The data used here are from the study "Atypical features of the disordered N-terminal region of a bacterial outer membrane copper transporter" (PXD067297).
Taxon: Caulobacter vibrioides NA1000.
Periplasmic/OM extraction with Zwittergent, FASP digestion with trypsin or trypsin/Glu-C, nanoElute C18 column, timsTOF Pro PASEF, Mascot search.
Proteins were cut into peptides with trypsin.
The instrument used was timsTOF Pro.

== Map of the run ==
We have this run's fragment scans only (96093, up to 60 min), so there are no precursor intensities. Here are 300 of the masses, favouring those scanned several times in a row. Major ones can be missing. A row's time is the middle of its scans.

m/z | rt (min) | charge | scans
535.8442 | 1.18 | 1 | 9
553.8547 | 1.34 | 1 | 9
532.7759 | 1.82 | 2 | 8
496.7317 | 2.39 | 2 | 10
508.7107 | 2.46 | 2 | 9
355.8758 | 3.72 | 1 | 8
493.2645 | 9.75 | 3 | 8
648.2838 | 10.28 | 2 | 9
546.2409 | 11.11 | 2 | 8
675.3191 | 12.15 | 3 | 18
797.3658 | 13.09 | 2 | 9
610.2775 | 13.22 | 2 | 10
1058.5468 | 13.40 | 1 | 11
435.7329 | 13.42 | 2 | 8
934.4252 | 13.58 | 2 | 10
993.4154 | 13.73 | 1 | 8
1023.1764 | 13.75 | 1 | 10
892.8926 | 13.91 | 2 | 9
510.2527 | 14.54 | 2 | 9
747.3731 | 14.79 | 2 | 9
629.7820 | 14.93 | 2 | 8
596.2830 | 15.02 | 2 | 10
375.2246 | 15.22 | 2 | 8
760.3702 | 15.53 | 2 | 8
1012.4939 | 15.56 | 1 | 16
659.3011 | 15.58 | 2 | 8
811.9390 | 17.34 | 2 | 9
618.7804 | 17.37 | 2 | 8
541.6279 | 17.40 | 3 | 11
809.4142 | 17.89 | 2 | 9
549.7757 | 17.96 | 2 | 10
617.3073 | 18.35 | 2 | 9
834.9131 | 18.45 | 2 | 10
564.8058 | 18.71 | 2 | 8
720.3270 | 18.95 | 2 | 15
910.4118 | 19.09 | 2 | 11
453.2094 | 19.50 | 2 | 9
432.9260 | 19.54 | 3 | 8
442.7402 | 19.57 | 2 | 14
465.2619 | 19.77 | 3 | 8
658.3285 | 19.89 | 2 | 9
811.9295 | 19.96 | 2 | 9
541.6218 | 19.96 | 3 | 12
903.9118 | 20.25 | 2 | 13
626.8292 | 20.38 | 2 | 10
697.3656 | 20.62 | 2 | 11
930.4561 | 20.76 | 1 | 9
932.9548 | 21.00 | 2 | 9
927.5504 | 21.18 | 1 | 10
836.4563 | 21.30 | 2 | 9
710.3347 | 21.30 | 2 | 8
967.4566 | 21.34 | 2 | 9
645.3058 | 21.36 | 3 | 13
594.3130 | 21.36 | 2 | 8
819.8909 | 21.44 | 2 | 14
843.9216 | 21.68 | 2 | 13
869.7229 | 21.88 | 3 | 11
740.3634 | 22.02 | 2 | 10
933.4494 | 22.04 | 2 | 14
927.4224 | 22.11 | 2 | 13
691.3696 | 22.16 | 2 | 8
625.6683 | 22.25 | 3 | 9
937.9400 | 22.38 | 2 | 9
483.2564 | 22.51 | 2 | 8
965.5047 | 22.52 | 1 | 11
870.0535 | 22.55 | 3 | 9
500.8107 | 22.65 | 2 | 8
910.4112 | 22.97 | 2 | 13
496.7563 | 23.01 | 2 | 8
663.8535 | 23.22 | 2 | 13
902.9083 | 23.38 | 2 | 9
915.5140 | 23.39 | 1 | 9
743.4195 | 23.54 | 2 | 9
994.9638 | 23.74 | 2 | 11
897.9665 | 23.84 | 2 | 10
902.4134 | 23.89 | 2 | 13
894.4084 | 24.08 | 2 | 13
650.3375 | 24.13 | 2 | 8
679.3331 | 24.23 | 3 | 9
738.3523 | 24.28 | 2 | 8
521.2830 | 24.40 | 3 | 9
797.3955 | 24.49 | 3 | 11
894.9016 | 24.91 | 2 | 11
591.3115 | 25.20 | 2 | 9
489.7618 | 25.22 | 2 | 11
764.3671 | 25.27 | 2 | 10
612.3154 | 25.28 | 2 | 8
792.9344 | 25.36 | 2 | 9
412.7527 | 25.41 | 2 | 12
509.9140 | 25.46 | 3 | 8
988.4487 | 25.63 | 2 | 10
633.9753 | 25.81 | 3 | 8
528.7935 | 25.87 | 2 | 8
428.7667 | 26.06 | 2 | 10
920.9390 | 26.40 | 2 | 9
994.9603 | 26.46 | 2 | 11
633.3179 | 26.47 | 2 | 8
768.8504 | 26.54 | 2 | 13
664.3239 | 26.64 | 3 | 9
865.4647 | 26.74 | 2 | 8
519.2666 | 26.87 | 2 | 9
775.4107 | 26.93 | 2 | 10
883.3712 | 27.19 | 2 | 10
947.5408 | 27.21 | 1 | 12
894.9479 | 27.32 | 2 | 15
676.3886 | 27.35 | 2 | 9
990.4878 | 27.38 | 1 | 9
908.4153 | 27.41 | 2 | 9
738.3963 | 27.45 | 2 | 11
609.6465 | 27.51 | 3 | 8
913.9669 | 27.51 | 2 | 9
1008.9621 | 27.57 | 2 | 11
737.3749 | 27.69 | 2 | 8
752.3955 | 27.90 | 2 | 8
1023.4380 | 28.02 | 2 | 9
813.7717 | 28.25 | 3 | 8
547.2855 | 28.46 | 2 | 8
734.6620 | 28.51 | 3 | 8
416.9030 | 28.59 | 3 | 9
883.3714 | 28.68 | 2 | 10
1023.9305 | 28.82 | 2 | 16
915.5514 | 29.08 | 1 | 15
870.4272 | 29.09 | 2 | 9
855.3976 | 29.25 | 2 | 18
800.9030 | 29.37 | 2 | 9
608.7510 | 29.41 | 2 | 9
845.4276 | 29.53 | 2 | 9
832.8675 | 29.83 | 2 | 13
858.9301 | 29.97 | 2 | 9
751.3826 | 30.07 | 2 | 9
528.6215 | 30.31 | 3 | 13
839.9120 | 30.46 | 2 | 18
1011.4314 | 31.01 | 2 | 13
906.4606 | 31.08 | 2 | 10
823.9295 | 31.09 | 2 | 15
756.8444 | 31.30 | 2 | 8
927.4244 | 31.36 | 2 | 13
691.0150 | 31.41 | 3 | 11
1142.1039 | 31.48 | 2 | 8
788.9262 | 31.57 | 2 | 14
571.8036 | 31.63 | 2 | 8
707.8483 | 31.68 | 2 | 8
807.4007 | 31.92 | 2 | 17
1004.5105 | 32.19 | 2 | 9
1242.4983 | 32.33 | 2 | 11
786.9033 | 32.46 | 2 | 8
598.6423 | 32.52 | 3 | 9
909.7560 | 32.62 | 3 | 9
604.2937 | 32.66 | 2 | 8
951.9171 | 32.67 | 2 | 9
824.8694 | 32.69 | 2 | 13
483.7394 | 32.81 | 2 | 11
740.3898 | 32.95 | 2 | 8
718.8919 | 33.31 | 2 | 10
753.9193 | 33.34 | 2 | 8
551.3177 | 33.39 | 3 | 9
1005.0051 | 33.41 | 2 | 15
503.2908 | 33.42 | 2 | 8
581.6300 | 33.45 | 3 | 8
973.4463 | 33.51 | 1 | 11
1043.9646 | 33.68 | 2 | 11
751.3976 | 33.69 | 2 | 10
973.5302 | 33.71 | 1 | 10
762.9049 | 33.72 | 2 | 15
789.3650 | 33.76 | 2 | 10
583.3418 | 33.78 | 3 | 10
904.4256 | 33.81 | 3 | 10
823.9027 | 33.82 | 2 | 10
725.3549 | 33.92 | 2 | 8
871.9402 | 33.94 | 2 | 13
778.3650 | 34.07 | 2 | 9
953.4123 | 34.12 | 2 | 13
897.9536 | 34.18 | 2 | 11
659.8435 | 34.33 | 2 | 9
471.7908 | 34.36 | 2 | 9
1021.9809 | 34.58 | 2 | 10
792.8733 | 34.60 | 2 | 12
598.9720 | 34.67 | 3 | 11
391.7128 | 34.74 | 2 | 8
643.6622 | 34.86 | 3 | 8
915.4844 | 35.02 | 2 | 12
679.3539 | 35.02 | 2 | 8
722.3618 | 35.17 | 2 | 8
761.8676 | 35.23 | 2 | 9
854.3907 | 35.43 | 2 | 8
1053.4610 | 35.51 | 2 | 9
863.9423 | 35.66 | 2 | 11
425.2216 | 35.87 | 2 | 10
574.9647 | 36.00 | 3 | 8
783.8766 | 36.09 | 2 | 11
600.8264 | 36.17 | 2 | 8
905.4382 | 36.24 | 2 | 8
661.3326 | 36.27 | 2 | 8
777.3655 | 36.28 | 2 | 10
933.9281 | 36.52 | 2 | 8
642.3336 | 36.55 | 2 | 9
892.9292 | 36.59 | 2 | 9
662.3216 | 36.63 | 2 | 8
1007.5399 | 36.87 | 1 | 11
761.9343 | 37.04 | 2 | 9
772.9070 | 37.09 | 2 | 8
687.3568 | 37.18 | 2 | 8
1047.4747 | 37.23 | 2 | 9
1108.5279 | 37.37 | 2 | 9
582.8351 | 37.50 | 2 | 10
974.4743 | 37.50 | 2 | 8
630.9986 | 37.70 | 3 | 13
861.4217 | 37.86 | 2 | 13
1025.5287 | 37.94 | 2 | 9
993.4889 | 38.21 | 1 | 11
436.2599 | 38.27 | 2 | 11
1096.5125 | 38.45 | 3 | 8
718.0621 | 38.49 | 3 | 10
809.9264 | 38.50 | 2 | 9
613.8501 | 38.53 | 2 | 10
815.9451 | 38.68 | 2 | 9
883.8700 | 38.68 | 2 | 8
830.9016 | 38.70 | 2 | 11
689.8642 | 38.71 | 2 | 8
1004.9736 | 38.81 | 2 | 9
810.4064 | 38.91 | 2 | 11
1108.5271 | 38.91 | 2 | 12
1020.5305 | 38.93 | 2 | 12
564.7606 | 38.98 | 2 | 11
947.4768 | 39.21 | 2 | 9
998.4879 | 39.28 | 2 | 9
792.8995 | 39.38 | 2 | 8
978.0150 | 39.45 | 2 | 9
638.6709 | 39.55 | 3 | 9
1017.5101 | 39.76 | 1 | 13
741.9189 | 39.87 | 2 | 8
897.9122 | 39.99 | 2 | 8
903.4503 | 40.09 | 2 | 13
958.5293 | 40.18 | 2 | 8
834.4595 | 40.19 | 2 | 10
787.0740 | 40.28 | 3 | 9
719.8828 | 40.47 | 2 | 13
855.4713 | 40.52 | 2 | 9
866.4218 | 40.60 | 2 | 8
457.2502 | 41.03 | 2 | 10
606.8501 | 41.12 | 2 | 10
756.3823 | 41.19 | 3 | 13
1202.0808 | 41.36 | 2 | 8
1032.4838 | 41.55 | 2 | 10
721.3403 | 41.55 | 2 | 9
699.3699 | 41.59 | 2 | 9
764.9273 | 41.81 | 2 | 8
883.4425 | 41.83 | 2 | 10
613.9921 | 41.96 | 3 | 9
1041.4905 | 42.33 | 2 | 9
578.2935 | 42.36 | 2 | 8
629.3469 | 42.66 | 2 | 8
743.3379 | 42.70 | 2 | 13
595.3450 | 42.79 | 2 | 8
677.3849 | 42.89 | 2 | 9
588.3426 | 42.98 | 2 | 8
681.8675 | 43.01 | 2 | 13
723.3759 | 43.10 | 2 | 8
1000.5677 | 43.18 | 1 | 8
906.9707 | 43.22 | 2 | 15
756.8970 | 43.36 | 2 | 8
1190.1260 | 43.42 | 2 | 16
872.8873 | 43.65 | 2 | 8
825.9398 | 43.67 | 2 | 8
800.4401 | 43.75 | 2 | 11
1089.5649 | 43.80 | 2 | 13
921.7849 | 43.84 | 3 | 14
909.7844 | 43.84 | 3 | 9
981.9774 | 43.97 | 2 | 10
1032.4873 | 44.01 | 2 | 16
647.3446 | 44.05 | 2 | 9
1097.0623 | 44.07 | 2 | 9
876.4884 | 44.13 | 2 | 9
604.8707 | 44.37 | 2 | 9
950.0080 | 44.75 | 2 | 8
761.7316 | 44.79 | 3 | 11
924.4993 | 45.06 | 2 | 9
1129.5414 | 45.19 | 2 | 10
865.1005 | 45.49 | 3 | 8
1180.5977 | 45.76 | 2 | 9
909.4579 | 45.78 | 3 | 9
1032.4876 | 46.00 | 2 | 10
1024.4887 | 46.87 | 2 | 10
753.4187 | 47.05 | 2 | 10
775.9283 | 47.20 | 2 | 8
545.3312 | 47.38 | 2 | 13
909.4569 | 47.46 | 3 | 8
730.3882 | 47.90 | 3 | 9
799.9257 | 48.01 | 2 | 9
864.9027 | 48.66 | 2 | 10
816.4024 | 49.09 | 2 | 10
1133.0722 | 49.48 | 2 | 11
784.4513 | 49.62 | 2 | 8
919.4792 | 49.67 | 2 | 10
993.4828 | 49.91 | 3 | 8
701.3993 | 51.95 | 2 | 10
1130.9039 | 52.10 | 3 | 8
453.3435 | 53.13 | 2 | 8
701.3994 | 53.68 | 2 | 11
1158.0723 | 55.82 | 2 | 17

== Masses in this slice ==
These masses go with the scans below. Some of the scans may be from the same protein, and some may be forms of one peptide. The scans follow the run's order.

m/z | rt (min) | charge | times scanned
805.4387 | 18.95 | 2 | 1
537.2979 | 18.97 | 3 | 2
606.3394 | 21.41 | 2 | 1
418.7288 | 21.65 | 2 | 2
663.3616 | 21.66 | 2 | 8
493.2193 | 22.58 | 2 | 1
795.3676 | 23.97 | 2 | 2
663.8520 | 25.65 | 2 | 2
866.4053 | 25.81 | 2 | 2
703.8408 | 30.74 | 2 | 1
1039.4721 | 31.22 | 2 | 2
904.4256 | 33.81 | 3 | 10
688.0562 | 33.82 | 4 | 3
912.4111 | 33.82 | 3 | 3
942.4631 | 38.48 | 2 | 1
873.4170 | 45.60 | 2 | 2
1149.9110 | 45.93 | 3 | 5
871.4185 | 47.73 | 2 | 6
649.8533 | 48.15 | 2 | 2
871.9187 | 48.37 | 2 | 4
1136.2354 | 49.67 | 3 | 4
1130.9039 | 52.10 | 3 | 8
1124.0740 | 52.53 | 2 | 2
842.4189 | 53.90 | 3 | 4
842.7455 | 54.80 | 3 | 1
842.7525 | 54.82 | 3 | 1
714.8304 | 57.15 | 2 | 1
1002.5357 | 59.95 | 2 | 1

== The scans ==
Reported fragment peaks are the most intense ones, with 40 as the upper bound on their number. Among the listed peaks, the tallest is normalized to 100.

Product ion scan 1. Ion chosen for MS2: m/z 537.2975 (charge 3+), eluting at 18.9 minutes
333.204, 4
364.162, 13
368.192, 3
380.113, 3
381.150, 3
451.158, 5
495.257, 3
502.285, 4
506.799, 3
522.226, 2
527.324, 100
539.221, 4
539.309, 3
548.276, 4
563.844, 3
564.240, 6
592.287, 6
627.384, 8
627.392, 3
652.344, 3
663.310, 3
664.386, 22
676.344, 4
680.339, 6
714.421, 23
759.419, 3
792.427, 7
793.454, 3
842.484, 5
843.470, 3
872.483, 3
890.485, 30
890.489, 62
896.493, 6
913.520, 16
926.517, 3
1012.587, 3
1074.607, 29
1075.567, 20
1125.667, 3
Peak identities: 506.80 y(9) 2+, 627.39 y(5), 680.34 b(7)-NH3, 714.42 y(6), 842.48 y(7), 896.49 y(8)-NH3, 913.52 y(8), 1012.59 y(9), 1125.67 y(10)
Leading candidate: NQNGAIVAQSVPK(cam)AR, probability 35%
From: TonB-dependent receptor (CCNA_00210, A0A0H3C4Q2), if the peptide is right

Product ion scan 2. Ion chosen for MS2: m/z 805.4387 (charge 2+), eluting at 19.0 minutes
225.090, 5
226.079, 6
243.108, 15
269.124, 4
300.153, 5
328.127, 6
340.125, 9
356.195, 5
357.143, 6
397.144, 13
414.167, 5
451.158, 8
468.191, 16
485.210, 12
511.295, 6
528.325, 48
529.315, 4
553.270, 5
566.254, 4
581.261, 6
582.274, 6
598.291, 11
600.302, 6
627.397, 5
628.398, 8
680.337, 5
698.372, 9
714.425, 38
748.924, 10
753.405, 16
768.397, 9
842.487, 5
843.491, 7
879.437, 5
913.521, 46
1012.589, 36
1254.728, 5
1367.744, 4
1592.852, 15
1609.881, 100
Peak identities: 226.08 b(2)-NH3, 243.11 b(2), 340.13 b(3)-NH3, 356.20 NGAI internal, 397.14 b(4)-NH3, 414.17 b(4), 468.19 b(5)-NH3, 485.21 b(5), 511.30 y(4)-NH3, 528.33 y(4), 581.26 b(6)-NH3, 598.29 b(6), 627.40 y(5), 680.34 b(7)-NH3, 714.43 y(6), 768.40 b(8), 842.49 y(7), 879.44 b(9)-NH3, 913.52 y(8), 1012.59 y(9), 1609.88 parent
Leading candidate: NQNGAIVAQSVPK(cam)AR, probability 70%
From: TonB-dependent receptor (CCNA_00210, A0A0H3C4Q2), if the peptide is right

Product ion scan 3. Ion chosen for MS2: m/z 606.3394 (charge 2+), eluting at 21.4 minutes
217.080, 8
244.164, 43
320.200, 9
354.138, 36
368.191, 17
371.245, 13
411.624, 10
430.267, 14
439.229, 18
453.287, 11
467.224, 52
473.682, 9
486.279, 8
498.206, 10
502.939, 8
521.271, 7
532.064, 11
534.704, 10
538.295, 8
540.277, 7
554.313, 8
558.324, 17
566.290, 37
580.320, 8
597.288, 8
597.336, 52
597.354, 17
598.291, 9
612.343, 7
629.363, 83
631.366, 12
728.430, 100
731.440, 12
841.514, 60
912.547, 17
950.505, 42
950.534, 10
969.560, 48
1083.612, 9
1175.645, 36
Peak identities: 244.16 y(2), 354.14 b(4)-NH3, 430.27 y(4), 467.22 b(5)-NH3, 558.32 y(5), 566.29 b(6)-NH3, 597.34 parent-H2O 2+, 612.34 y(6)-NH3, 629.36 y(6), 728.43 y(7), 841.51 y(8), 912.55 y(9), 950.51 b(10)-H2O, 969.56 y(10), 1083.61 y(11)
Leading candidate: QNGAIVAQSVPK, probability 99%
From: TonB-dependent receptor (CCNA_00210, A0A0H3C4Q2)

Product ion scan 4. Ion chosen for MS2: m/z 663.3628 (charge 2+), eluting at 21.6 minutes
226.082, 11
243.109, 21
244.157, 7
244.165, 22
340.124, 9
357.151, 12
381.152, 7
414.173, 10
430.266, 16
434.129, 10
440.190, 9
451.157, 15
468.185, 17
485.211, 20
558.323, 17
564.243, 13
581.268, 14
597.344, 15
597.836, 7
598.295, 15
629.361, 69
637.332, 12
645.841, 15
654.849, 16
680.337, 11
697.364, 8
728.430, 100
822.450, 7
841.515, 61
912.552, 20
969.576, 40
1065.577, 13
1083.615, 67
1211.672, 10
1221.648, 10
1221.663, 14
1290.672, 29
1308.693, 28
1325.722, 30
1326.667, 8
Compared with scan 3, this peptide measures about 114.05 Da heavier. Recurring here: that scan's y(4), y(5), y(6), y(7), y(8), y(9), y(10) and y(11).
Peak identities: 226.08 b(2)-NH3, 243.11 b(2), 244.17 y(2), 340.12 b(3)-NH3, 357.15 b(3), 414.17 b(4), 430.27 y(4), 468.19 b(5)-NH3, 485.21 b(5), 558.32 y(5), 581.27 b(6)-NH3, 598.30 b(6), 629.36 y(6), 654.85 parent-NH3 2+, 680.34 b(7)-NH3, 697.36 b(7), 728.43 y(7), 841.52 y(8), 912.55 y(9), 969.58 y(10), 1083.62 y(11), 1211.67 y(12), 1325.72 parent
Leading candidate: NQNGAIVAQSVPK, probability 99%
From: TonB-dependent receptor (CCNA_00210, A0A0H3C4Q2)

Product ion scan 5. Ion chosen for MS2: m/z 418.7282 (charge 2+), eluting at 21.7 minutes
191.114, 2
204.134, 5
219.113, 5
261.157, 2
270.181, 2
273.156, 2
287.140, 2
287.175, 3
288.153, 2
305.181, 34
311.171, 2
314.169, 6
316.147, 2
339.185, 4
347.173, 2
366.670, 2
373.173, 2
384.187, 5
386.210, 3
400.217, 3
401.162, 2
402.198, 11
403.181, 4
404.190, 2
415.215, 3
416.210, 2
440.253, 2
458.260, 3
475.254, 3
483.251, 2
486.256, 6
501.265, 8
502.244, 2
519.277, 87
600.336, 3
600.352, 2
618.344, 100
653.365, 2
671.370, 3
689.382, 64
Peak identities: 204.13 y(2), 219.11 b(2), 270.18 AVV internal, 287.18 y(3)-H2O, 288.15 y(3)-NH3, 305.18 y(3), 314.17 VVD internal, 316.15 VDT internal, 373.17 VDTG internal, 402.20 y(4)-H2O, 403.18 y(4)-NH3, 415.22 VVDT internal, 501.27 y(5)-H2O, 502.24 y(5)-NH3, 519.28 y(5), 600.34 y(6)-H2O, 618.34 y(6), 671.37 y(7)-H2O, 689.38 y(7)
Leading candidate: FAVVDTGK, probability 99%
From: TonB-dependent receptor (CCNA_00210, A0A0H3C4Q2)

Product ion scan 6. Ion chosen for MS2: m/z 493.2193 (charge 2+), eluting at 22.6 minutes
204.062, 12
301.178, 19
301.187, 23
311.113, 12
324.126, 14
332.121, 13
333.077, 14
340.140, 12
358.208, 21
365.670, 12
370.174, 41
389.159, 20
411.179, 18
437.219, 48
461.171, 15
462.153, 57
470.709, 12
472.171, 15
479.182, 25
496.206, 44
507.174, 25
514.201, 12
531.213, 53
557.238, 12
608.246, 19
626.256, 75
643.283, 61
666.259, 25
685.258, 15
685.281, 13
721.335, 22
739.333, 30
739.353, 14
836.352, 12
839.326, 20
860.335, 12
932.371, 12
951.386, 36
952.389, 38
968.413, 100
Peak identities: no assignments
Leading candidate: unidentified

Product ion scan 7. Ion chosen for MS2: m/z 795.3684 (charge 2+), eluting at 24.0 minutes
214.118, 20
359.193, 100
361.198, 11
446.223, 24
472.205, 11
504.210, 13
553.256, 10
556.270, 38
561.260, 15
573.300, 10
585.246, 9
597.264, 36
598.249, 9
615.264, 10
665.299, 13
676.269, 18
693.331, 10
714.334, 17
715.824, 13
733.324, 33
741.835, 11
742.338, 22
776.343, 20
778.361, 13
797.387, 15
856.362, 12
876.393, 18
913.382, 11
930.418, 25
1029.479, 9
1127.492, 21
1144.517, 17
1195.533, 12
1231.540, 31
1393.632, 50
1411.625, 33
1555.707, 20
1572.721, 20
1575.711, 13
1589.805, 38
Peak identities: 214.12 VN internal, 359.19 y(4), 446.22 y(5), 556.27 b(5), 561.26 y(6), 714.33 b(7), 797.39 b(8)-H2O, 876.39 y(9), 913.38 b(9)-NH3, 930.42 b(9), 1029.48 b(10), 1127.49 b(11)-NH3, 1144.52 b(11), 1231.54 b(12), 1411.63 b(14)-H2O
Leading candidate: VDVNQGTTDVDSPTAA, probability 90%
From: TonB-dependent receptor (CCNA_00210, A0A0H3C4Q2)

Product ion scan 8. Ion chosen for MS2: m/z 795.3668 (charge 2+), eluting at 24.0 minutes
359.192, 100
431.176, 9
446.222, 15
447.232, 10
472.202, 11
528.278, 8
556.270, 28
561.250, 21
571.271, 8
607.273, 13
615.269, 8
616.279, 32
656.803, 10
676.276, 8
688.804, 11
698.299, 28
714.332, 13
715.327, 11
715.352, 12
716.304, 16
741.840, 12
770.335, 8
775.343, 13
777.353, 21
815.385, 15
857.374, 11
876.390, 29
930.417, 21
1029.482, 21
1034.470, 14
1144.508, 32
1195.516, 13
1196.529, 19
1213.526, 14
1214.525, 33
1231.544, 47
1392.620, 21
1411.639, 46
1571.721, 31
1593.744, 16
Same precursor as scan 7 and at about the same time. The peaks in common include scan 7's b(9), b(10), b(11), b(12), y(4), y(5), y(6) and y(9).
Peak identities: 359.19 y(4), 431.18 TDVD internal, 446.22 y(5), 528.28 a(5), 556.27 b(5), 561.25 y(6), 714.33 b(7), 775.34 y(8), 815.39 b(8), 876.39 y(9), 930.42 b(9), 1029.48 b(10), 1034.47 y(11), 1144.51 b(11), 1213.53 b(12)-H2O, 1214.53 b(12)-NH3, 1231.54 b(12), 1411.64 b(14)-H2O
Leading candidate: VDVNQGTTDVDSPTAA, probability 90%
From: TonB-dependent receptor (CCNA_00210, A0A0H3C4Q2)

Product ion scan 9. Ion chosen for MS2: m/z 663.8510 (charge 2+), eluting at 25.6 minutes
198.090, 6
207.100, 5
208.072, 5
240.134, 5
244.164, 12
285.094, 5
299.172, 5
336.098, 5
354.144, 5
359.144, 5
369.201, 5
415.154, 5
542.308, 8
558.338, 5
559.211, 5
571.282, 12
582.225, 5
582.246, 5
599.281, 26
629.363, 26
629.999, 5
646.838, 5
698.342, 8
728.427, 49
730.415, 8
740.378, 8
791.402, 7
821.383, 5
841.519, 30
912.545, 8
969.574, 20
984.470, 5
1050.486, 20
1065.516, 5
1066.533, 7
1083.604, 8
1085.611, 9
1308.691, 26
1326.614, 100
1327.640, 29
Against scan 4, the neutral mass is about 0.98 Da heavier. Shared peaks include that scan's y(2), y(6), y(7), y(8), y(9), y(10) and y(11). Shifted by that mass: scan 4's b(4) to 415.15, b(6) to 599.28, b(7) to 698.34.
Peak identities: 244.16 y(2), 299.17 VAQ internal, 415.15 b(4), 542.31 y(11) 2+, 571.28 a(6), 582.25 b(6)-NH3, 599.28 b(6), 629.36 y(6), 698.34 b(7), 728.43 y(7), 841.52 y(8), 912.55 y(9), 969.57 y(10), 984.47 b(10), 1065.52 b(11)-H2O, 1083.60 y(11)
Leading candidate: N(deam)QNGAIVAQSVPK, probability 55%; alternatively NQ(deam)NGAIVAQSVPK, probability 40%
From: TonB-dependent receptor (CCNA_00210, A0A0H3C4Q2)

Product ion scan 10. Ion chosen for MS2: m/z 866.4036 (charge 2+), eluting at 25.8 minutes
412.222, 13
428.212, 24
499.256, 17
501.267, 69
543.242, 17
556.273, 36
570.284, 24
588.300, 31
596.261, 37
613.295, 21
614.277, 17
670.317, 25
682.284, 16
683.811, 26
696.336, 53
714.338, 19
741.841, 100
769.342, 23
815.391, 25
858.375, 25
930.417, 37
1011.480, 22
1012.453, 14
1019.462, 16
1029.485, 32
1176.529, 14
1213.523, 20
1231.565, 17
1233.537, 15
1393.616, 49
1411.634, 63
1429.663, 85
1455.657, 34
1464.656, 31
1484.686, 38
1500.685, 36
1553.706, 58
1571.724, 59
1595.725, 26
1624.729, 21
Relative to scan 7, the neutral mass is about 142.07 Da heavier. Shared peaks include that scan's b(5), b(7), b(9) and b(10). Moved by the same mass: scan 7's y(4) to 501.27 (y(6) here), y(5) to 588.30 (y(7) here).
Peak identities: 412.22 PTAAA internal, 428.21 b(4), 501.27 y(6), 556.27 b(5), 570.28 y(7)-H2O, 588.30 y(7), 613.30 b(6), 696.34 b(7)-H2O, 714.34 b(7), 815.39 b(8), 930.42 b(9), 1011.48 b(10)-H2O, 1012.45 b(10)-NH3, 1029.49 b(10), 1176.53 y(13), 1213.52 b(12)-H2O, 1411.63 b(14)-H2O, 1500.69 b(15), 1553.71 b(16)-H2O, 1571.72 b(16)
Leading candidate: VDVNQGTTDVDSPTAAAA, probability 99%
From: TonB-dependent receptor (CCNA_00210, A0A0H3C4Q2)

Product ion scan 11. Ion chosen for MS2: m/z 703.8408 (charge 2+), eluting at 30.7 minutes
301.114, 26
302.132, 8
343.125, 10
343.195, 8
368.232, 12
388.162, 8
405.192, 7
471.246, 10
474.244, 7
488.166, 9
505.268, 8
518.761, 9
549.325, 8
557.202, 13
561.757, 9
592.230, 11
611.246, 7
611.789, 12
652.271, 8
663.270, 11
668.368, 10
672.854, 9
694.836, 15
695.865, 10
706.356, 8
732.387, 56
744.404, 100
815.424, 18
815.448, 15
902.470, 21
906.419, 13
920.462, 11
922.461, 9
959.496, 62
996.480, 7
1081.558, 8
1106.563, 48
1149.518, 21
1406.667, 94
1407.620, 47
Peak identities: 301.11 b(3), 471.25 y(10)-H2O 2+, 592.23 b(6), 663.27 b(7), 694.84 parent-H2O 2+, 744.40 y(7), 815.45 y(8), 902.47 y(9), 959.50 y(10), 1106.56 y(11), 1406.67 parent
Leading candidate: NDAFGSAGGDINIR, probability 90%
From: TonB-dependent receptor (CCNA_00210, A0A0H3C4Q2)

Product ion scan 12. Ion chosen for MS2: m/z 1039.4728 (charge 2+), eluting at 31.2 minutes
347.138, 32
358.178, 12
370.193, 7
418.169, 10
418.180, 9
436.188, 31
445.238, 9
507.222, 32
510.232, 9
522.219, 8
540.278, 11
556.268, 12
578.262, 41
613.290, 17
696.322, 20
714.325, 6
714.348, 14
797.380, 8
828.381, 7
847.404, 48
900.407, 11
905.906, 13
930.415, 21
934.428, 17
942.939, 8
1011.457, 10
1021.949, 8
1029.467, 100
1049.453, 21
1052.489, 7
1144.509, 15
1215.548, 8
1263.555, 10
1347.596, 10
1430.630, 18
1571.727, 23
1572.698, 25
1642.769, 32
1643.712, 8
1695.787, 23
Relative to scan 10, this peptide measures about 346.14 Da heavier. Recurring here: scan 10's b(5), b(6), b(7), b(9), b(10) and b(16). Shifted by that mass: scan 10's y(6) to 847.40 (y(10) here), y(7) to 934.43 (y(11) here).
Peak identities: 347.14 y(4)-H2O, 418.18 y(5)-H2O, 436.19 y(5), 507.22 y(6), 556.27 b(5), 578.26 y(7), 613.29 b(6), 696.32 b(7)-H2O, 714.35 b(7), 797.38 b(8)-H2O, 847.40 y(10), 930.42 b(9), 934.43 y(11), 1011.46 b(10)-H2O, 1029.47 b(10), 1049.45 y(12), 1144.51 b(11), 1263.56 y(14), 1571.73 b(16), 1642.77 b(17), 1695.79 b(18)-H2O
Leading candidate: VDVNQGTTDVDSPTAAAAGGTM, probability 99%
From: TonB-dependent receptor (CCNA_00210, A0A0H3C4Q2)

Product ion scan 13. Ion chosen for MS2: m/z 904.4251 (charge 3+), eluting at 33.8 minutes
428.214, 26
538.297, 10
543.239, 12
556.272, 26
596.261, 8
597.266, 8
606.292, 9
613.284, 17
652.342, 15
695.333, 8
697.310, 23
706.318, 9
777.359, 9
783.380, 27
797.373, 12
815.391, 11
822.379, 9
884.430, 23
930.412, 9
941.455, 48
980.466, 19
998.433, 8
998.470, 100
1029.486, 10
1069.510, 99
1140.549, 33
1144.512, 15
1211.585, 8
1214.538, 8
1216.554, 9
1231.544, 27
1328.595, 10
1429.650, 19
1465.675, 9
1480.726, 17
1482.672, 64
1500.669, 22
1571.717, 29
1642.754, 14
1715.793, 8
Relative to scan 12, the neutral mass is about 633.32 Da heavier. The peaks in common include scan 12's b(5), b(9), b(10), b(11), b(16) and b(17). Moved by the same mass: scan 12's y(5) to 1069.51 (y(10) here), y(6) to 1140.55 (y(11) here), y(7) to 1211.59 (y(12) here), y(10) to 1480.73 (y(15) here).
Peak identities: 428.21 b(4), 538.30 y(4), 556.27 b(5), 596.26 b(6)-NH3, 606.29 y(12) 2+, 652.34 y(5), 697.31 b(7)-NH3, 783.38 y(6), 797.37 b(8)-H2O, 815.39 b(8), 884.43 y(7), 930.41 b(9), 941.46 y(8), 980.47 y(9)-H2O, 998.47 y(9), 1029.49 b(10), 1069.51 y(10), 1140.55 y(11), 1144.51 b(11), 1211.59 y(12), 1231.54 b(12), 1328.60 b(13), 1429.65 b(14), 1480.73 y(15), 1482.67 b(15)-H2O, 1500.67 b(15), 1571.72 b(16), 1642.75 b(17)
Leading candidate: VDVNQGTTDVDSPTAAAAGGTMNYVTR, probability 99%
From: TonB-dependent receptor (CCNA_00210, A0A0H3C4Q2)

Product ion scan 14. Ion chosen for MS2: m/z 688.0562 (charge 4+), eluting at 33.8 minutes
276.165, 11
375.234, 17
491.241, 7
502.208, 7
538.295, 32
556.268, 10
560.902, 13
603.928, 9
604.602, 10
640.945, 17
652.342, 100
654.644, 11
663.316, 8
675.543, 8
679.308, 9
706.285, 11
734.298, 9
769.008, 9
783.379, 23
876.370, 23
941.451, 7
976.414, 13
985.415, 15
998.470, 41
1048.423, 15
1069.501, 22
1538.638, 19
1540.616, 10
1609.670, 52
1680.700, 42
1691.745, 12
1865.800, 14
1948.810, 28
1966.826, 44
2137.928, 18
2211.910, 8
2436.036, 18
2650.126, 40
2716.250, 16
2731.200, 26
Relative to scan 13, the neutral mass is about 37.94 Da heavier. Shared peaks include scan 13's b(5), y(4), y(5), y(6), y(8), y(9) and y(10). Moved by the same mass: scan 13's b(15) to 1538.64, b(16) to 1609.67, b(17) to 1680.70.
Peak identities: 276.17 y(2), 375.23 y(3), 538.30 y(4), 556.27 b(5), 652.34 y(5), 783.38 y(6), 941.45 y(8), 998.47 y(9), 1069.50 y(10), 1538.64 b(15), 1609.67 b(16), 1680.70 b(17), 1865.80 b(20), 1948.81 b(21)-H2O, 1966.83 b(21), 2211.91 b(23), 2436.04 y(24), 2650.13 y(26)
Leading candidate: VDVNQGTTDVDSPTAAAAGGTMNYVTR and a calcium ion in place of two protons (+37.947 Da), position not fixed by the fragments, probability 90%
From: TonB-dependent receptor (CCNA_00210, A0A0H3C4Q2)

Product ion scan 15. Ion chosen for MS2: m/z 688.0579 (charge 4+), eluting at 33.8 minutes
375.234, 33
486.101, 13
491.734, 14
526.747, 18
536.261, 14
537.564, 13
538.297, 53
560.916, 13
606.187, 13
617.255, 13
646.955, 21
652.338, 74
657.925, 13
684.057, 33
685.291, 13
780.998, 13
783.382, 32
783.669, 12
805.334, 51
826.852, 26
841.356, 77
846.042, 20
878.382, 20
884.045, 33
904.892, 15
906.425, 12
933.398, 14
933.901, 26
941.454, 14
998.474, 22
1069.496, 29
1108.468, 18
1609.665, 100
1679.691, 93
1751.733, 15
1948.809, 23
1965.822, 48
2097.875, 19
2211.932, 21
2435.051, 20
Peak identities: 375.23 y(3), 526.75 y(10)-NH3 2+, 538.30 y(4), 652.34 y(5), 783.38 y(6), 941.45 y(8), 998.47 y(9), 1069.50 y(10), 1609.67 b(16), 1751.73 b(18), 1948.81 b(21)-H2O, 2097.88 b(22), 2211.93 b(23)
Leading candidate: VDVNQGTTDVDSPTAAAAGGTMNYVTR and a potassium ion in place of a proton (+37.956 Da), position not fixed by the fragments, probability 40%
From: TonB-dependent receptor (CCNA_00210, A0A0H3C4Q2), if the peptide is right

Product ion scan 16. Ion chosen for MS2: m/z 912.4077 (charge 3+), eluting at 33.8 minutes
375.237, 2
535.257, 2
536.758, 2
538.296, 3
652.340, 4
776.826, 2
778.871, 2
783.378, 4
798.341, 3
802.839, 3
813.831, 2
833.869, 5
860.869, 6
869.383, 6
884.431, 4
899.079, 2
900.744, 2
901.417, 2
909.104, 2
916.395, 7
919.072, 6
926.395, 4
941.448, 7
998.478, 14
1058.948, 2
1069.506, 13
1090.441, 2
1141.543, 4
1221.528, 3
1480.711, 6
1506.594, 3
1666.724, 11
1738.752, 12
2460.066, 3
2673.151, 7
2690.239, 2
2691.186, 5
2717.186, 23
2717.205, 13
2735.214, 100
Peak identities: 375.24 y(3), 535.26 y(10) 2+, 538.30 y(4), 652.34 y(5), 783.38 y(6), 884.43 y(7), 941.45 y(8), 998.48 y(9), 1069.51 y(10), 1480.71 y(15), 1666.72 b(17), 2460.07 b(25), 2735.21 parent
Leading candidate: VDVNQGTTDVDSPTAAAAGGTMNYVTR with an aluminium ion in place of three protons (+23.958 Da) (unlocalised), probability 40%
From: TonB-dependent receptor (CCNA_00210, A0A0H3C4Q2), if the peptide is right

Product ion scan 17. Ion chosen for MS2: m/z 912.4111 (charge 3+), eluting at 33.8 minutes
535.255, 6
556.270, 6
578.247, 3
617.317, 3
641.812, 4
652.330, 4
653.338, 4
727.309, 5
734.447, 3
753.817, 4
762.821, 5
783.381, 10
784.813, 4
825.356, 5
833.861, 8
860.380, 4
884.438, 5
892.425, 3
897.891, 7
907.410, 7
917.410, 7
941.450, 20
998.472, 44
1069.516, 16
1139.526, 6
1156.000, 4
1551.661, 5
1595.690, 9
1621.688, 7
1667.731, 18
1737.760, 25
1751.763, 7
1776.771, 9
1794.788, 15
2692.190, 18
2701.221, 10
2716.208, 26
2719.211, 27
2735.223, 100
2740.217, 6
Peak identities: 535.26 y(10) 2+, 556.27 b(5), 641.81 y(13) 2+, 652.33 y(5), 783.38 y(6), 884.44 y(7), 941.45 y(8), 998.47 y(9), 1069.52 y(10), 1595.69 b(16), 1737.76 b(18), 1776.77 b(19)-H2O, 1794.79 b(19), 2735.22 parent
Leading candidate: VDVNQGTTDVDSPTAAAAGGTMNYVTR with an aluminium ion in place of three protons (+23.958 Da); the site is not settled, probability 40%
From: TonB-dependent receptor (CCNA_00210, A0A0H3C4Q2), if the peptide is right

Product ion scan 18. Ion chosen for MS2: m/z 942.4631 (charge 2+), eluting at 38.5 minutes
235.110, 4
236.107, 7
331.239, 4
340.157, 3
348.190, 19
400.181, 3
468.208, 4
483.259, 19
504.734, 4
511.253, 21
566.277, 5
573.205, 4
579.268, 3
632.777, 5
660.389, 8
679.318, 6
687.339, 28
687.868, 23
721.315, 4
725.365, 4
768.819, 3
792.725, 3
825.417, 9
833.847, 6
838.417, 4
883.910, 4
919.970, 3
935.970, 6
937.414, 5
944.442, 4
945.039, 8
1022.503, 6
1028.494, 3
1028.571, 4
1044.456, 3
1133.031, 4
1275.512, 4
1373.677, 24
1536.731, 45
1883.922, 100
Peak identities: 235.11 b(2), 331.24 y(3), 348.19 b(3), 483.26 a(4), 511.25 b(4), 660.39 y(6), 687.34 y(12) 2+, 825.42 y(14) 2+, 1373.68 y(12), 1536.73 y(13), 1883.92 parent
Leading candidate: YAIYPNQQMDSELIAK, probability 80%
From: TonB-dependent receptor (CCNA_00210, A0A0H3C4Q2), if the peptide is right

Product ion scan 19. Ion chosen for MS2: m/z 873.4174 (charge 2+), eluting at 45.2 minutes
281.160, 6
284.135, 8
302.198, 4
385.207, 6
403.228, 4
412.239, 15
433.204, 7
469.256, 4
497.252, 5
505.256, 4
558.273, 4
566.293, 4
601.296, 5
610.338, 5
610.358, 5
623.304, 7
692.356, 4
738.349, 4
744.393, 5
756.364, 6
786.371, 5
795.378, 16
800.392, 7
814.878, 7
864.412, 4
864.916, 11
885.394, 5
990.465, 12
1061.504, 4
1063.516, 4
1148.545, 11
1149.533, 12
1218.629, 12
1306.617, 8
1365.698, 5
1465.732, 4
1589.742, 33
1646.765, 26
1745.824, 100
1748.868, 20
Peak identities: 403.23 y(4), 469.26 a(5), 497.25 b(5), 566.29 y(5), 738.35 b(8)-H2O, 756.36 b(8), 786.37 y(14)-H2O 2+, 795.38 y(14) 2+, 800.39 y(7), 814.88 y(15)-H2O 2+, 864.41 parent-H2O 2+, 864.92 parent-NH3 2+, 990.47 y(8), 1061.50 y(9), 1148.55 y(10), 1306.62 y(12), 1589.74 y(14), 1646.77 y(15), 1745.82 parent
Leading candidate: VGPWGTSAW(kyn)FSYANAK, probability 90%
From: TonB-dependent receptor (CCNA_00210, A0A0H3C4Q2)

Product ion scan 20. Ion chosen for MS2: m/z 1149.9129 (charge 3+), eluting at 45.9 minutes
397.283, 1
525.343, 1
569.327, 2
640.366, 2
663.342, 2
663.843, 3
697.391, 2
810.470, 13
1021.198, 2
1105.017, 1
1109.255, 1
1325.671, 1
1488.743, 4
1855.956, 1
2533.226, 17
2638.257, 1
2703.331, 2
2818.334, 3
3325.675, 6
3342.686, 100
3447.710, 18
Peak identities: 397.28 b(4), 525.34 b(5), 640.37 b(6), 697.39 b(7), 810.47 b(8), 2638.26 y(23), 2818.33 b(26), 3447.71 parent
Leading candidate: VALLQDGIPLNDSGNYAIYPNQQMDSELIAK(cam), probability 15%; alternatively VALLQDGIPLNDSGNYAIYPNQQMDSE(cam)LIAK, probability 5%; alternatively VALLQDGIPLNDSGNYAIYPNQQMD(cam)SELIAK, probability 5%; alternatively VALLQDGIPLND(cam)SGNYAIYPNQQMDSELIAK, probability 5%
From: TonB-dependent receptor (CCNA_00210, A0A0H3C4Q2), if the peptide is right

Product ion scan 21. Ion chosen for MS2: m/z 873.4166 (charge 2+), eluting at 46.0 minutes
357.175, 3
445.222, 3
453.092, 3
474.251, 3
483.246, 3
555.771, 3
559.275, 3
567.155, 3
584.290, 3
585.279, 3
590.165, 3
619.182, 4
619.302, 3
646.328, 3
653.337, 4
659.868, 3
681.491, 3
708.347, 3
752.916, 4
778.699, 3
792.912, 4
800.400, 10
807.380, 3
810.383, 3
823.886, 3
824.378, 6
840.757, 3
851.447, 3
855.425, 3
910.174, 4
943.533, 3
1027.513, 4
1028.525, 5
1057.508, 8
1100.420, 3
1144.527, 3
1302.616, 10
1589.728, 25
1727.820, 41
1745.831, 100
Peak identities: 584.29 b(6)-H2O, 653.34 y(6), 800.40 y(7), 823.89 y(15) 2+, 1057.51 y(9), 1144.53 y(10), 1302.62 y(12), 1589.73 y(14), 1745.83 parent
Leading candidate: VGPW(kyn)GTSAWFSYANAK, probability 40%
From: TonB-dependent receptor (CCNA_00210, A0A0H3C4Q2), if the peptide is right

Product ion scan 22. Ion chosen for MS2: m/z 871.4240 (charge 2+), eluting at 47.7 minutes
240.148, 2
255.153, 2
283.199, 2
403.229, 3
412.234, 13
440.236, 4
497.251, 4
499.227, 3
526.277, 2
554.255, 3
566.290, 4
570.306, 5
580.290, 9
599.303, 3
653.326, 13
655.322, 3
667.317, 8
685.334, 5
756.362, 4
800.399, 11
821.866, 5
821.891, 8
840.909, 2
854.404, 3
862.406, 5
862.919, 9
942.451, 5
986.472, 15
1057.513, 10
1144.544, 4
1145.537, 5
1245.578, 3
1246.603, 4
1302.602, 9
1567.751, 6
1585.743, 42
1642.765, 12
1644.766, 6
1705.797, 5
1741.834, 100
Relative to scan 19, this peptide measures about 3.99 Da lighter. Shared peaks include that scan's b(5), b(8), y(4), y(5) and y(7). Shifted by that mass: that scan's y(8) to 986.47, y(9) to 1057.51, y(10) to 1144.54, y(12) to 1302.60, y(14) to 1585.74.
Peak identities: 403.23 y(4), 412.23 a(4), 440.24 b(4), 497.25 b(5), 566.29 y(5), 580.29 b(6)-H2O, 653.33 y(6), 667.32 b(7)-H2O, 685.33 b(7), 756.36 b(8), 800.40 y(7), 821.89 y(15) 2+, 862.41 parent-H2O 2+, 862.92 parent-NH3 2+, 942.45 b(9), 986.47 y(8), 1057.51 y(9), 1144.54 y(10), 1245.58 y(11), 1302.60 y(12), 1567.75 y(14)-H2O, 1585.74 y(14), 1642.77 y(15), 1741.83 parent
Leading candidate: VGPWGTSAWFSYANAK, probability 99%
From: TonB-dependent receptor (CCNA_00210, A0A0H3C4Q2)

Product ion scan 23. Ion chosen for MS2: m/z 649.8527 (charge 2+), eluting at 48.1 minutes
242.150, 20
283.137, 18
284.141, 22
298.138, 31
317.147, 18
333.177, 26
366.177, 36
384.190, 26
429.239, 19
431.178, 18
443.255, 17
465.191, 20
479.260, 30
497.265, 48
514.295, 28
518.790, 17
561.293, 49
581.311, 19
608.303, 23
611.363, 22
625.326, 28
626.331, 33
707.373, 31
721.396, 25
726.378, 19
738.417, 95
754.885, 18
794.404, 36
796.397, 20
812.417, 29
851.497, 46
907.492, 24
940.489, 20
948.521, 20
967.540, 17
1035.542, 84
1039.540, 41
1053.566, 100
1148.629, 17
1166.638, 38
Peak identities: 242.15 b(2), 283.14 PGQ internal, 333.18 y(3), 384.19 PGQT internal, 431.18 y(4)-NH3, 561.29 y(5), 608.30 b(6)-NH3, 625.33 b(6), 721.40 b(7)-NH3, 738.42 b(7), 851.50 b(8), 948.52 b(9)-H2O, 1035.54 b(10)-H2O, 1039.54 y(10)-H2O, 1053.57 b(10), 1148.63 b(11)-H2O, 1166.64 b(11)
Leading candidate: QIPGQTILDSLN, probability 99%
From: TonB-dependent receptor (CCNA_00210, A0A0H3C4Q2)

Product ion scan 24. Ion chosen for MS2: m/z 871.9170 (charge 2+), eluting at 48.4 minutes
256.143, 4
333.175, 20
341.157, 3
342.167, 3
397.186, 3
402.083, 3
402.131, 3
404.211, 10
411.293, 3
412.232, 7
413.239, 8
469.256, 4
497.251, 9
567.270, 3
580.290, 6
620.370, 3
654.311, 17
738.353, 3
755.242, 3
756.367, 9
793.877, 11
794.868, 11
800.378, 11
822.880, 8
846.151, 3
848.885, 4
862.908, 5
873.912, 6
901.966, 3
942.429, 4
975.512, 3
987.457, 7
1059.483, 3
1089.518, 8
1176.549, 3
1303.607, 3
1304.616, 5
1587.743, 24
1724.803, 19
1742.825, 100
Relative to scan 22, the neutral mass is about 0.99 Da heavier. The peaks in common include scan 22's b(5) and b(8). Moved by the same mass: scan 22's y(4) to 404.21, y(5) to 567.27, y(6) to 654.31, y(8) to 987.46, y(12) to 1303.61.
Peak identities: 333.18 y(3), 404.21 y(4), 469.26 a(5), 497.25 b(5), 567.27 y(5), 580.29 b(6)-H2O, 654.31 y(6), 738.35 b(8)-H2O, 756.37 b(8), 793.88 y(14) 2+, 862.91 parent-H2O 2+, 942.43 b(9), 987.46 y(8), 1089.52 b(10), 1176.55 b(11), 1303.61 y(12), 1304.62 y(12) 13C, 1742.83 parent
Leading candidate: VGPWGTSAWFSYAN(deam)AK, probability 90%
From: TonB-dependent receptor (CCNA_00210, A0A0H3C4Q2)

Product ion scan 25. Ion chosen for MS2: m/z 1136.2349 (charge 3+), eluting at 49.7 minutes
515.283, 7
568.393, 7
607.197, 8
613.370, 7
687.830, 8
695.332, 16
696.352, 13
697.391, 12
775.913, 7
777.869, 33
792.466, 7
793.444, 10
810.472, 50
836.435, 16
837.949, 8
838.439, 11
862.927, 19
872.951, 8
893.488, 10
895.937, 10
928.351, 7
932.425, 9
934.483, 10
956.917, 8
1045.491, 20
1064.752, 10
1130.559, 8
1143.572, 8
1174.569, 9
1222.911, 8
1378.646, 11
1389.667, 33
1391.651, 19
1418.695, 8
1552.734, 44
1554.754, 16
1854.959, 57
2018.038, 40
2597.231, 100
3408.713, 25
Peak identities: 695.33 y(12) 2+, 697.39 b(7), 792.47 b(8)-H2O, 793.44 b(8)-NH3, 810.47 b(8), 1130.56 parent-NH3 3+, 1389.67 y(12), 1552.73 y(13), 1854.96 b(18), 2018.04 b(19), 2597.23 y(23)
Leading candidate: VALLQDGIPLNDSGNYAIYPNQQM(ox)DSELIAK, probability 60%
From: TonB-dependent receptor (CCNA_00210, A0A0H3C4Q2), if the peptide is right

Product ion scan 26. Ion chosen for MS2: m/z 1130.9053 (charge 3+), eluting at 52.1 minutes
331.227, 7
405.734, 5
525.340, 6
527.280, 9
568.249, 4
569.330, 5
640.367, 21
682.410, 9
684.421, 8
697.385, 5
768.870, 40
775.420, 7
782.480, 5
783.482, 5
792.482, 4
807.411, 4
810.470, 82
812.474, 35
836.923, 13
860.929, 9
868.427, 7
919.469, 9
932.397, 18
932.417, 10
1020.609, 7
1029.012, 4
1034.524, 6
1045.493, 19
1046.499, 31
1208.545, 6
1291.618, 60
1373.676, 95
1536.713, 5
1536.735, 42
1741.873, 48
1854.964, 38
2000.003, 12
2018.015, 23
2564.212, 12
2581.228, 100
Peak identities: 525.34 b(5), 640.37 b(6), 697.39 b(7), 768.87 y(13) 2+, 775.42 y(7), 782.48 a(8), 810.47 b(8), 860.93 y(15) 2+, 1020.61 b(10), 1034.52 y(9), 1373.68 y(12), 1536.74 y(13), 1741.87 b(17), 1854.96 b(18), 2000.00 b(19)-H2O, 2018.02 b(19), 2564.21 y(23)-NH3, 2581.23 y(23)
Leading candidate: VALLQDGIPLNDSGNYAIYPNQQMDSELIAK, probability 90%
From: TonB-dependent receptor (CCNA_00210, A0A0H3C4Q2)

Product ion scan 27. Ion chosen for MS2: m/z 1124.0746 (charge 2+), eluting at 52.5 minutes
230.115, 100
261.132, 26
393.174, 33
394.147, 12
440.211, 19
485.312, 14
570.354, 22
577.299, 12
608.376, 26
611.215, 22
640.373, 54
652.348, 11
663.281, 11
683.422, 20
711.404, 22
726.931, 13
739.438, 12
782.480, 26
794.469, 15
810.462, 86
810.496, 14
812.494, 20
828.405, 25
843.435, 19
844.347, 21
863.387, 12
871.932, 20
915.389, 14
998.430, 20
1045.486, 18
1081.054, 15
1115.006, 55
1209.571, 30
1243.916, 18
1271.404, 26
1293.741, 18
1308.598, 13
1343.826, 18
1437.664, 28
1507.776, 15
Compared with scan 26, this peptide measures about 1143.56 Da lighter. Recurring here: scan 26's b(6) and b(8). Shifted by that mass: scan 26's y(12) to 230.12 (y(2) here), y(13) to 393.17 (y(3) here), y(23) to 1437.66 (y(13) here).
Peak identities: 230.12 y(2), 393.17 y(3), 440.21 PLND internal, 577.30 y(5), 640.37 b(6), 782.48 a(8), 810.46 b(8), 1437.66 y(13), 1507.78 b(15)
Leading candidate: VALLQDGIPLNDSGNYAIYPN, probability 85%
From: TonB-dependent receptor (CCNA_00210, A0A0H3C4Q2)

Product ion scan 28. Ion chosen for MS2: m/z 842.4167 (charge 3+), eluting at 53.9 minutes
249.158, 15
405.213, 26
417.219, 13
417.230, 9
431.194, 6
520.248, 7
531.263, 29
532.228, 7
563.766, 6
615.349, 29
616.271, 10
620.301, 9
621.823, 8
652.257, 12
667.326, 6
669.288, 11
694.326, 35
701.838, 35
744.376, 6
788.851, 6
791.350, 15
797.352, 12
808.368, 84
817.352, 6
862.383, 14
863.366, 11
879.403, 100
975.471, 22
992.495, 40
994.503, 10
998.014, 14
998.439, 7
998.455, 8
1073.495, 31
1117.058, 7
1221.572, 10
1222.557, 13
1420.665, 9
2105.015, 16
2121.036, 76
Peak identities: 249.16 a(2), 405.21 b(3), 417.22 y(3), 531.26 y(4), 615.35 b(5), 694.33 y(5), 791.35 y(6)-NH3, 808.37 y(6), 862.38 y(7)-NH3, 879.40 y(7), 975.47 y(8)-NH3, 992.50 y(8), 1073.50 b(10), 1420.67 b(13), 2121.04 y(19)
Leading candidate: IYQPIGDNGDFISLIANYNQNR, probability 90%
From: TonB-dependent receptor (CCNA_00210, A0A0H3C4Q2)

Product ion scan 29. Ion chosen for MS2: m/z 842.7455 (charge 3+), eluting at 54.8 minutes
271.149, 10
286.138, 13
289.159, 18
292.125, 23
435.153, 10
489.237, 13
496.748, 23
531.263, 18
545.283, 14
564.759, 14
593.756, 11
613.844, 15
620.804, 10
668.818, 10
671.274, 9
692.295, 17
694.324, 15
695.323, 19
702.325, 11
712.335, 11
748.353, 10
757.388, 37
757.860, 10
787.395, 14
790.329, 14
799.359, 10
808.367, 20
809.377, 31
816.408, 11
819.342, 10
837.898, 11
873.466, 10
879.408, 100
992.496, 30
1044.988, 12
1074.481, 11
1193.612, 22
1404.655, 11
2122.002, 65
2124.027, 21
Relative to scan 28, the neutral mass is about 0.99 Da heavier. Shared peaks include that scan's y(4), y(5), y(6), y(7) and y(8). Shifted by that mass: scan 28's b(10) to 1074.48, y(19) to 2122.00.
Peak identities: 271.15 y(2)-H2O, 286.14 IGD internal, 289.16 y(2), 435.15 N(deam)GDF internal, 496.75 y(8) 2+, 531.26 y(4), 694.32 y(5), 787.40 b(7), 808.37 y(6), 879.41 y(7), 992.50 y(8), 1074.48 b(10), 2122.00 y(19)
Leading candidate: IYQPIGDN(deam)GDFISLIANYNQNR, probability 80%
From: TonB-dependent receptor (CCNA_00210, A0A0H3C4Q2), if the peptide is right

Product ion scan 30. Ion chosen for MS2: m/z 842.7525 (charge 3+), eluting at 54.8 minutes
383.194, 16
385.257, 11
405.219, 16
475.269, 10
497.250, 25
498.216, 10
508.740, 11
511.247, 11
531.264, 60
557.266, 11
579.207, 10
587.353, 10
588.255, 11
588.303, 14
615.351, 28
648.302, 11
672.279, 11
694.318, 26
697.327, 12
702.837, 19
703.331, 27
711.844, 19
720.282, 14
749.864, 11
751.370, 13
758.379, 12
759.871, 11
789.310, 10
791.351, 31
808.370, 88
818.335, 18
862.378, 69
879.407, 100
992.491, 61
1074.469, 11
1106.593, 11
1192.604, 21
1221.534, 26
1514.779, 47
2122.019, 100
Compared with scan 28, this peptide measures about 1.01 Da heavier. Shared peaks include that scan's b(5), y(4), y(6), y(7) and y(8). Shifted by that mass: scan 28's y(19) to 2122.02.
Peak identities: 383.19 PIGD internal, 498.22 PIGDN(deam) internal, 531.26 y(4), 587.35 a(5), 615.35 b(5), 791.35 y(6)-NH3, 808.37 y(6), 862.38 y(7)-NH3, 879.41 y(7), 992.49 y(8), 1074.47 b(10), 1192.60 y(10), 1221.53 b(11), 2122.02 y(19)
Leading candidate: IYQPIGDN(deam)GDFISLIANYNQNR, probability 75%; alternatively IYQPIGDNGDFISLIANYNQNR at M+1, probability 5%
From: TonB-dependent receptor (CCNA_00210, A0A0H3C4Q2)

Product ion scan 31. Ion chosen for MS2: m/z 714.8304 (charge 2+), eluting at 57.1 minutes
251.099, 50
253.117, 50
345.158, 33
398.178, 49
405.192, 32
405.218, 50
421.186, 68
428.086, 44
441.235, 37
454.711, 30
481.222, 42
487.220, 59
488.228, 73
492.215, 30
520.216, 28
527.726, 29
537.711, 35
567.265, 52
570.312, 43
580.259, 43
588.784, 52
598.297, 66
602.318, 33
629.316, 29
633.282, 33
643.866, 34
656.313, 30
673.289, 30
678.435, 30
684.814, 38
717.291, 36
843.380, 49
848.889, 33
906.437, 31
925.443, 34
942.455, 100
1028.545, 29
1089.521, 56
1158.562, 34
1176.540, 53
Compared with scan 22, this peptide measures about 313.19 Da lighter. Shared peaks include that scan's b(9). Moved by the same mass: scan 22's y(7) to 487.22 (y(4) here), y(8) to 673.29 (y(5) here).
Peak identities: 253.12 y(2), 345.16 WGT internal, 405.19 AWF internal, 421.19 WFS internal, 487.22 y(4), 598.30 b(6), 673.29 y(5), 942.46 b(9), 1089.52 b(10), 1176.54 b(11)
Leading candidate: VGPWGTSAWFSYA, probability 75%
From: TonB-dependent receptor (CCNA_00210, A0A0H3C4Q2), if the peptide is right

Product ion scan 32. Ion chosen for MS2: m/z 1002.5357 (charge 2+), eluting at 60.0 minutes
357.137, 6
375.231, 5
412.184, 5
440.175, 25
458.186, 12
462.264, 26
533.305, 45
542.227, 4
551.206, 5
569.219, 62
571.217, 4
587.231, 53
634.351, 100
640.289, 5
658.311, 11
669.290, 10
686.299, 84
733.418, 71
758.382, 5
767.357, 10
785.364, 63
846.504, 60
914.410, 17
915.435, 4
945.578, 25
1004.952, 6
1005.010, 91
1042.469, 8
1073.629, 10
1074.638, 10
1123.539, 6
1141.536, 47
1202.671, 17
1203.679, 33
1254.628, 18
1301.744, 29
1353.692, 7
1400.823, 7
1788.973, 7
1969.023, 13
Peak identities: 357.14 b(4)-NH3, 375.23 y(3), 458.19 b(5)-NH3, 462.26 y(4), 533.31 y(5), 587.23 b(6)-NH3, 634.35 y(6), 686.30 b(7)-NH3, 733.42 y(7), 785.36 b(8)-NH3, 846.50 y(8), 914.41 b(9)-NH3, 945.58 y(9), 1042.47 b(10)-NH3, 1073.63 y(10), 1074.64 y(10) 13C, 1141.54 b(11)-NH3, 1202.67 y(11), 1254.63 b(12)-NH3, 1301.74 y(12), 1353.69 b(13)-NH3, 1400.82 y(13), 1788.97 y(17)
Leading candidate: QSTGTEVVEQVIVTASTVR, probability 99%
From: TonB-dependent receptor (CCNA_00210, A0A0H3C4Q2)

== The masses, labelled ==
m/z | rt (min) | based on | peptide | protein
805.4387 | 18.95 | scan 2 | NQNGAIVAQSVPK(cam)AR (uncertain) | TonB-dependent receptor (A0A0H3C4Q2), if the peptide is right
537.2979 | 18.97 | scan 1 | NQNGAIVAQSVPK(cam)AR (only a guess) | TonB-dependent receptor (A0A0H3C4Q2), if the peptide is right
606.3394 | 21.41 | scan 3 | QNGAIVAQSVPK | TonB-dependent receptor (A0A0H3C4Q2)
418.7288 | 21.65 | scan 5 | FAVVDTGK | TonB-dependent receptor (A0A0H3C4Q2)
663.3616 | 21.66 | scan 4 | NQNGAIVAQSVPK | TonB-dependent receptor (A0A0H3C4Q2)
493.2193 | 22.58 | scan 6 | unknown | -
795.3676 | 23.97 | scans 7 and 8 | VDVNQGTTDVDSPTAA | TonB-dependent receptor (A0A0H3C4Q2)
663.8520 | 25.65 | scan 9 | N(deam)QNGAIVAQSVPK (site uncertain) | TonB-dependent receptor (A0A0H3C4Q2)
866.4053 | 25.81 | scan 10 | VDVNQGTTDVDSPTAAAA | TonB-dependent receptor (A0A0H3C4Q2)
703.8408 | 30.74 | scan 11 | NDAFGSAGGDINIR | TonB-dependent receptor (A0A0H3C4Q2)
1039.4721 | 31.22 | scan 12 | VDVNQGTTDVDSPTAAAAGGTM | TonB-dependent receptor (A0A0H3C4Q2)
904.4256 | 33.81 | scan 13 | VDVNQGTTDVDSPTAAAAGGTMNYVTR | TonB-dependent receptor (A0A0H3C4Q2)
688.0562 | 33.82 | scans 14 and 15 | VDVNQGTTDVDSPTAAAAGGTMNYVTR with a calcium ion in place of two protons (+37.947 Da); the site is not settled | TonB-dependent receptor (A0A0H3C4Q2)
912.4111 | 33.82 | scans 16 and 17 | VDVNQGTTDVDSPTAAAAGGTMNYVTR plus an aluminium ion in place of three protons (+23.958 Da), site not determined (only a guess) | TonB-dependent receptor (A0A0H3C4Q2), if the peptide is right
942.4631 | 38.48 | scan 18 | YAIYPNQQMDSELIAK (uncertain) | TonB-dependent receptor (A0A0H3C4Q2), if the peptide is right
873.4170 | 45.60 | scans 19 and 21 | VGPWGTSAW(kyn)FSYANAK | TonB-dependent receptor (A0A0H3C4Q2)
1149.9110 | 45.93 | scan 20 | VALLQDGIPLNDSGNYAIYPNQQMDSELIAK(cam) (only a guess) | TonB-dependent receptor (A0A0H3C4Q2), if the peptide is right
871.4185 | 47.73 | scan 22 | VGPWGTSAWFSYANAK | TonB-dependent receptor (A0A0H3C4Q2)
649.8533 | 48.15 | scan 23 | QIPGQTILDSLN | TonB-dependent receptor (A0A0H3C4Q2)
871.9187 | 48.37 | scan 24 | VGPWGTSAWFSYAN(deam)AK | TonB-dependent receptor (A0A0H3C4Q2)
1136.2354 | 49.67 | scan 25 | VALLQDGIPLNDSGNYAIYPNQQM(ox)DSELIAK (uncertain) | TonB-dependent receptor (A0A0H3C4Q2), if the peptide is right
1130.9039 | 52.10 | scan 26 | VALLQDGIPLNDSGNYAIYPNQQMDSELIAK | TonB-dependent receptor (A0A0H3C4Q2)
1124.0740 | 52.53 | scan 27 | VALLQDGIPLNDSGNYAIYPN | TonB-dependent receptor (A0A0H3C4Q2)
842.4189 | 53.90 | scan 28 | IYQPIGDNGDFISLIANYNQNR | TonB-dependent receptor (A0A0H3C4Q2)
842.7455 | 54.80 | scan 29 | IYQPIGDN(deam)GDFISLIANYNQNR (uncertain) | TonB-dependent receptor (A0A0H3C4Q2), if the peptide is right
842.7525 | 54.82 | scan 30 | IYQPIGDN(deam)GDFISLIANYNQNR (uncertain) | TonB-dependent receptor (A0A0H3C4Q2)
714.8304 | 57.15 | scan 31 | VGPWGTSAWFSYA (uncertain) | TonB-dependent receptor (A0A0H3C4Q2), if the peptide is right
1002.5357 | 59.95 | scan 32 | QSTGTEVVEQVIVTASTVR | TonB-dependent receptor (A0A0H3C4Q2)

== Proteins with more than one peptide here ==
- Scans 3, 4, 5, 7, 8, 9, 10, 11, 12, 13, 14, 19, 22, 23, 24, 26, 27, 28, 30 and 32: 14 peptides of TonB-dependent receptor (CCNA_00210, A0A0H3C4Q2). These scans cover residues 26-57, 70-81, 91-104, 111-168, 191-214 and 233-254 of its 803 residues. Scans 1, 2, 15, 16, 17, 18, 20, 21, 25, 29 and 31 may belong here too.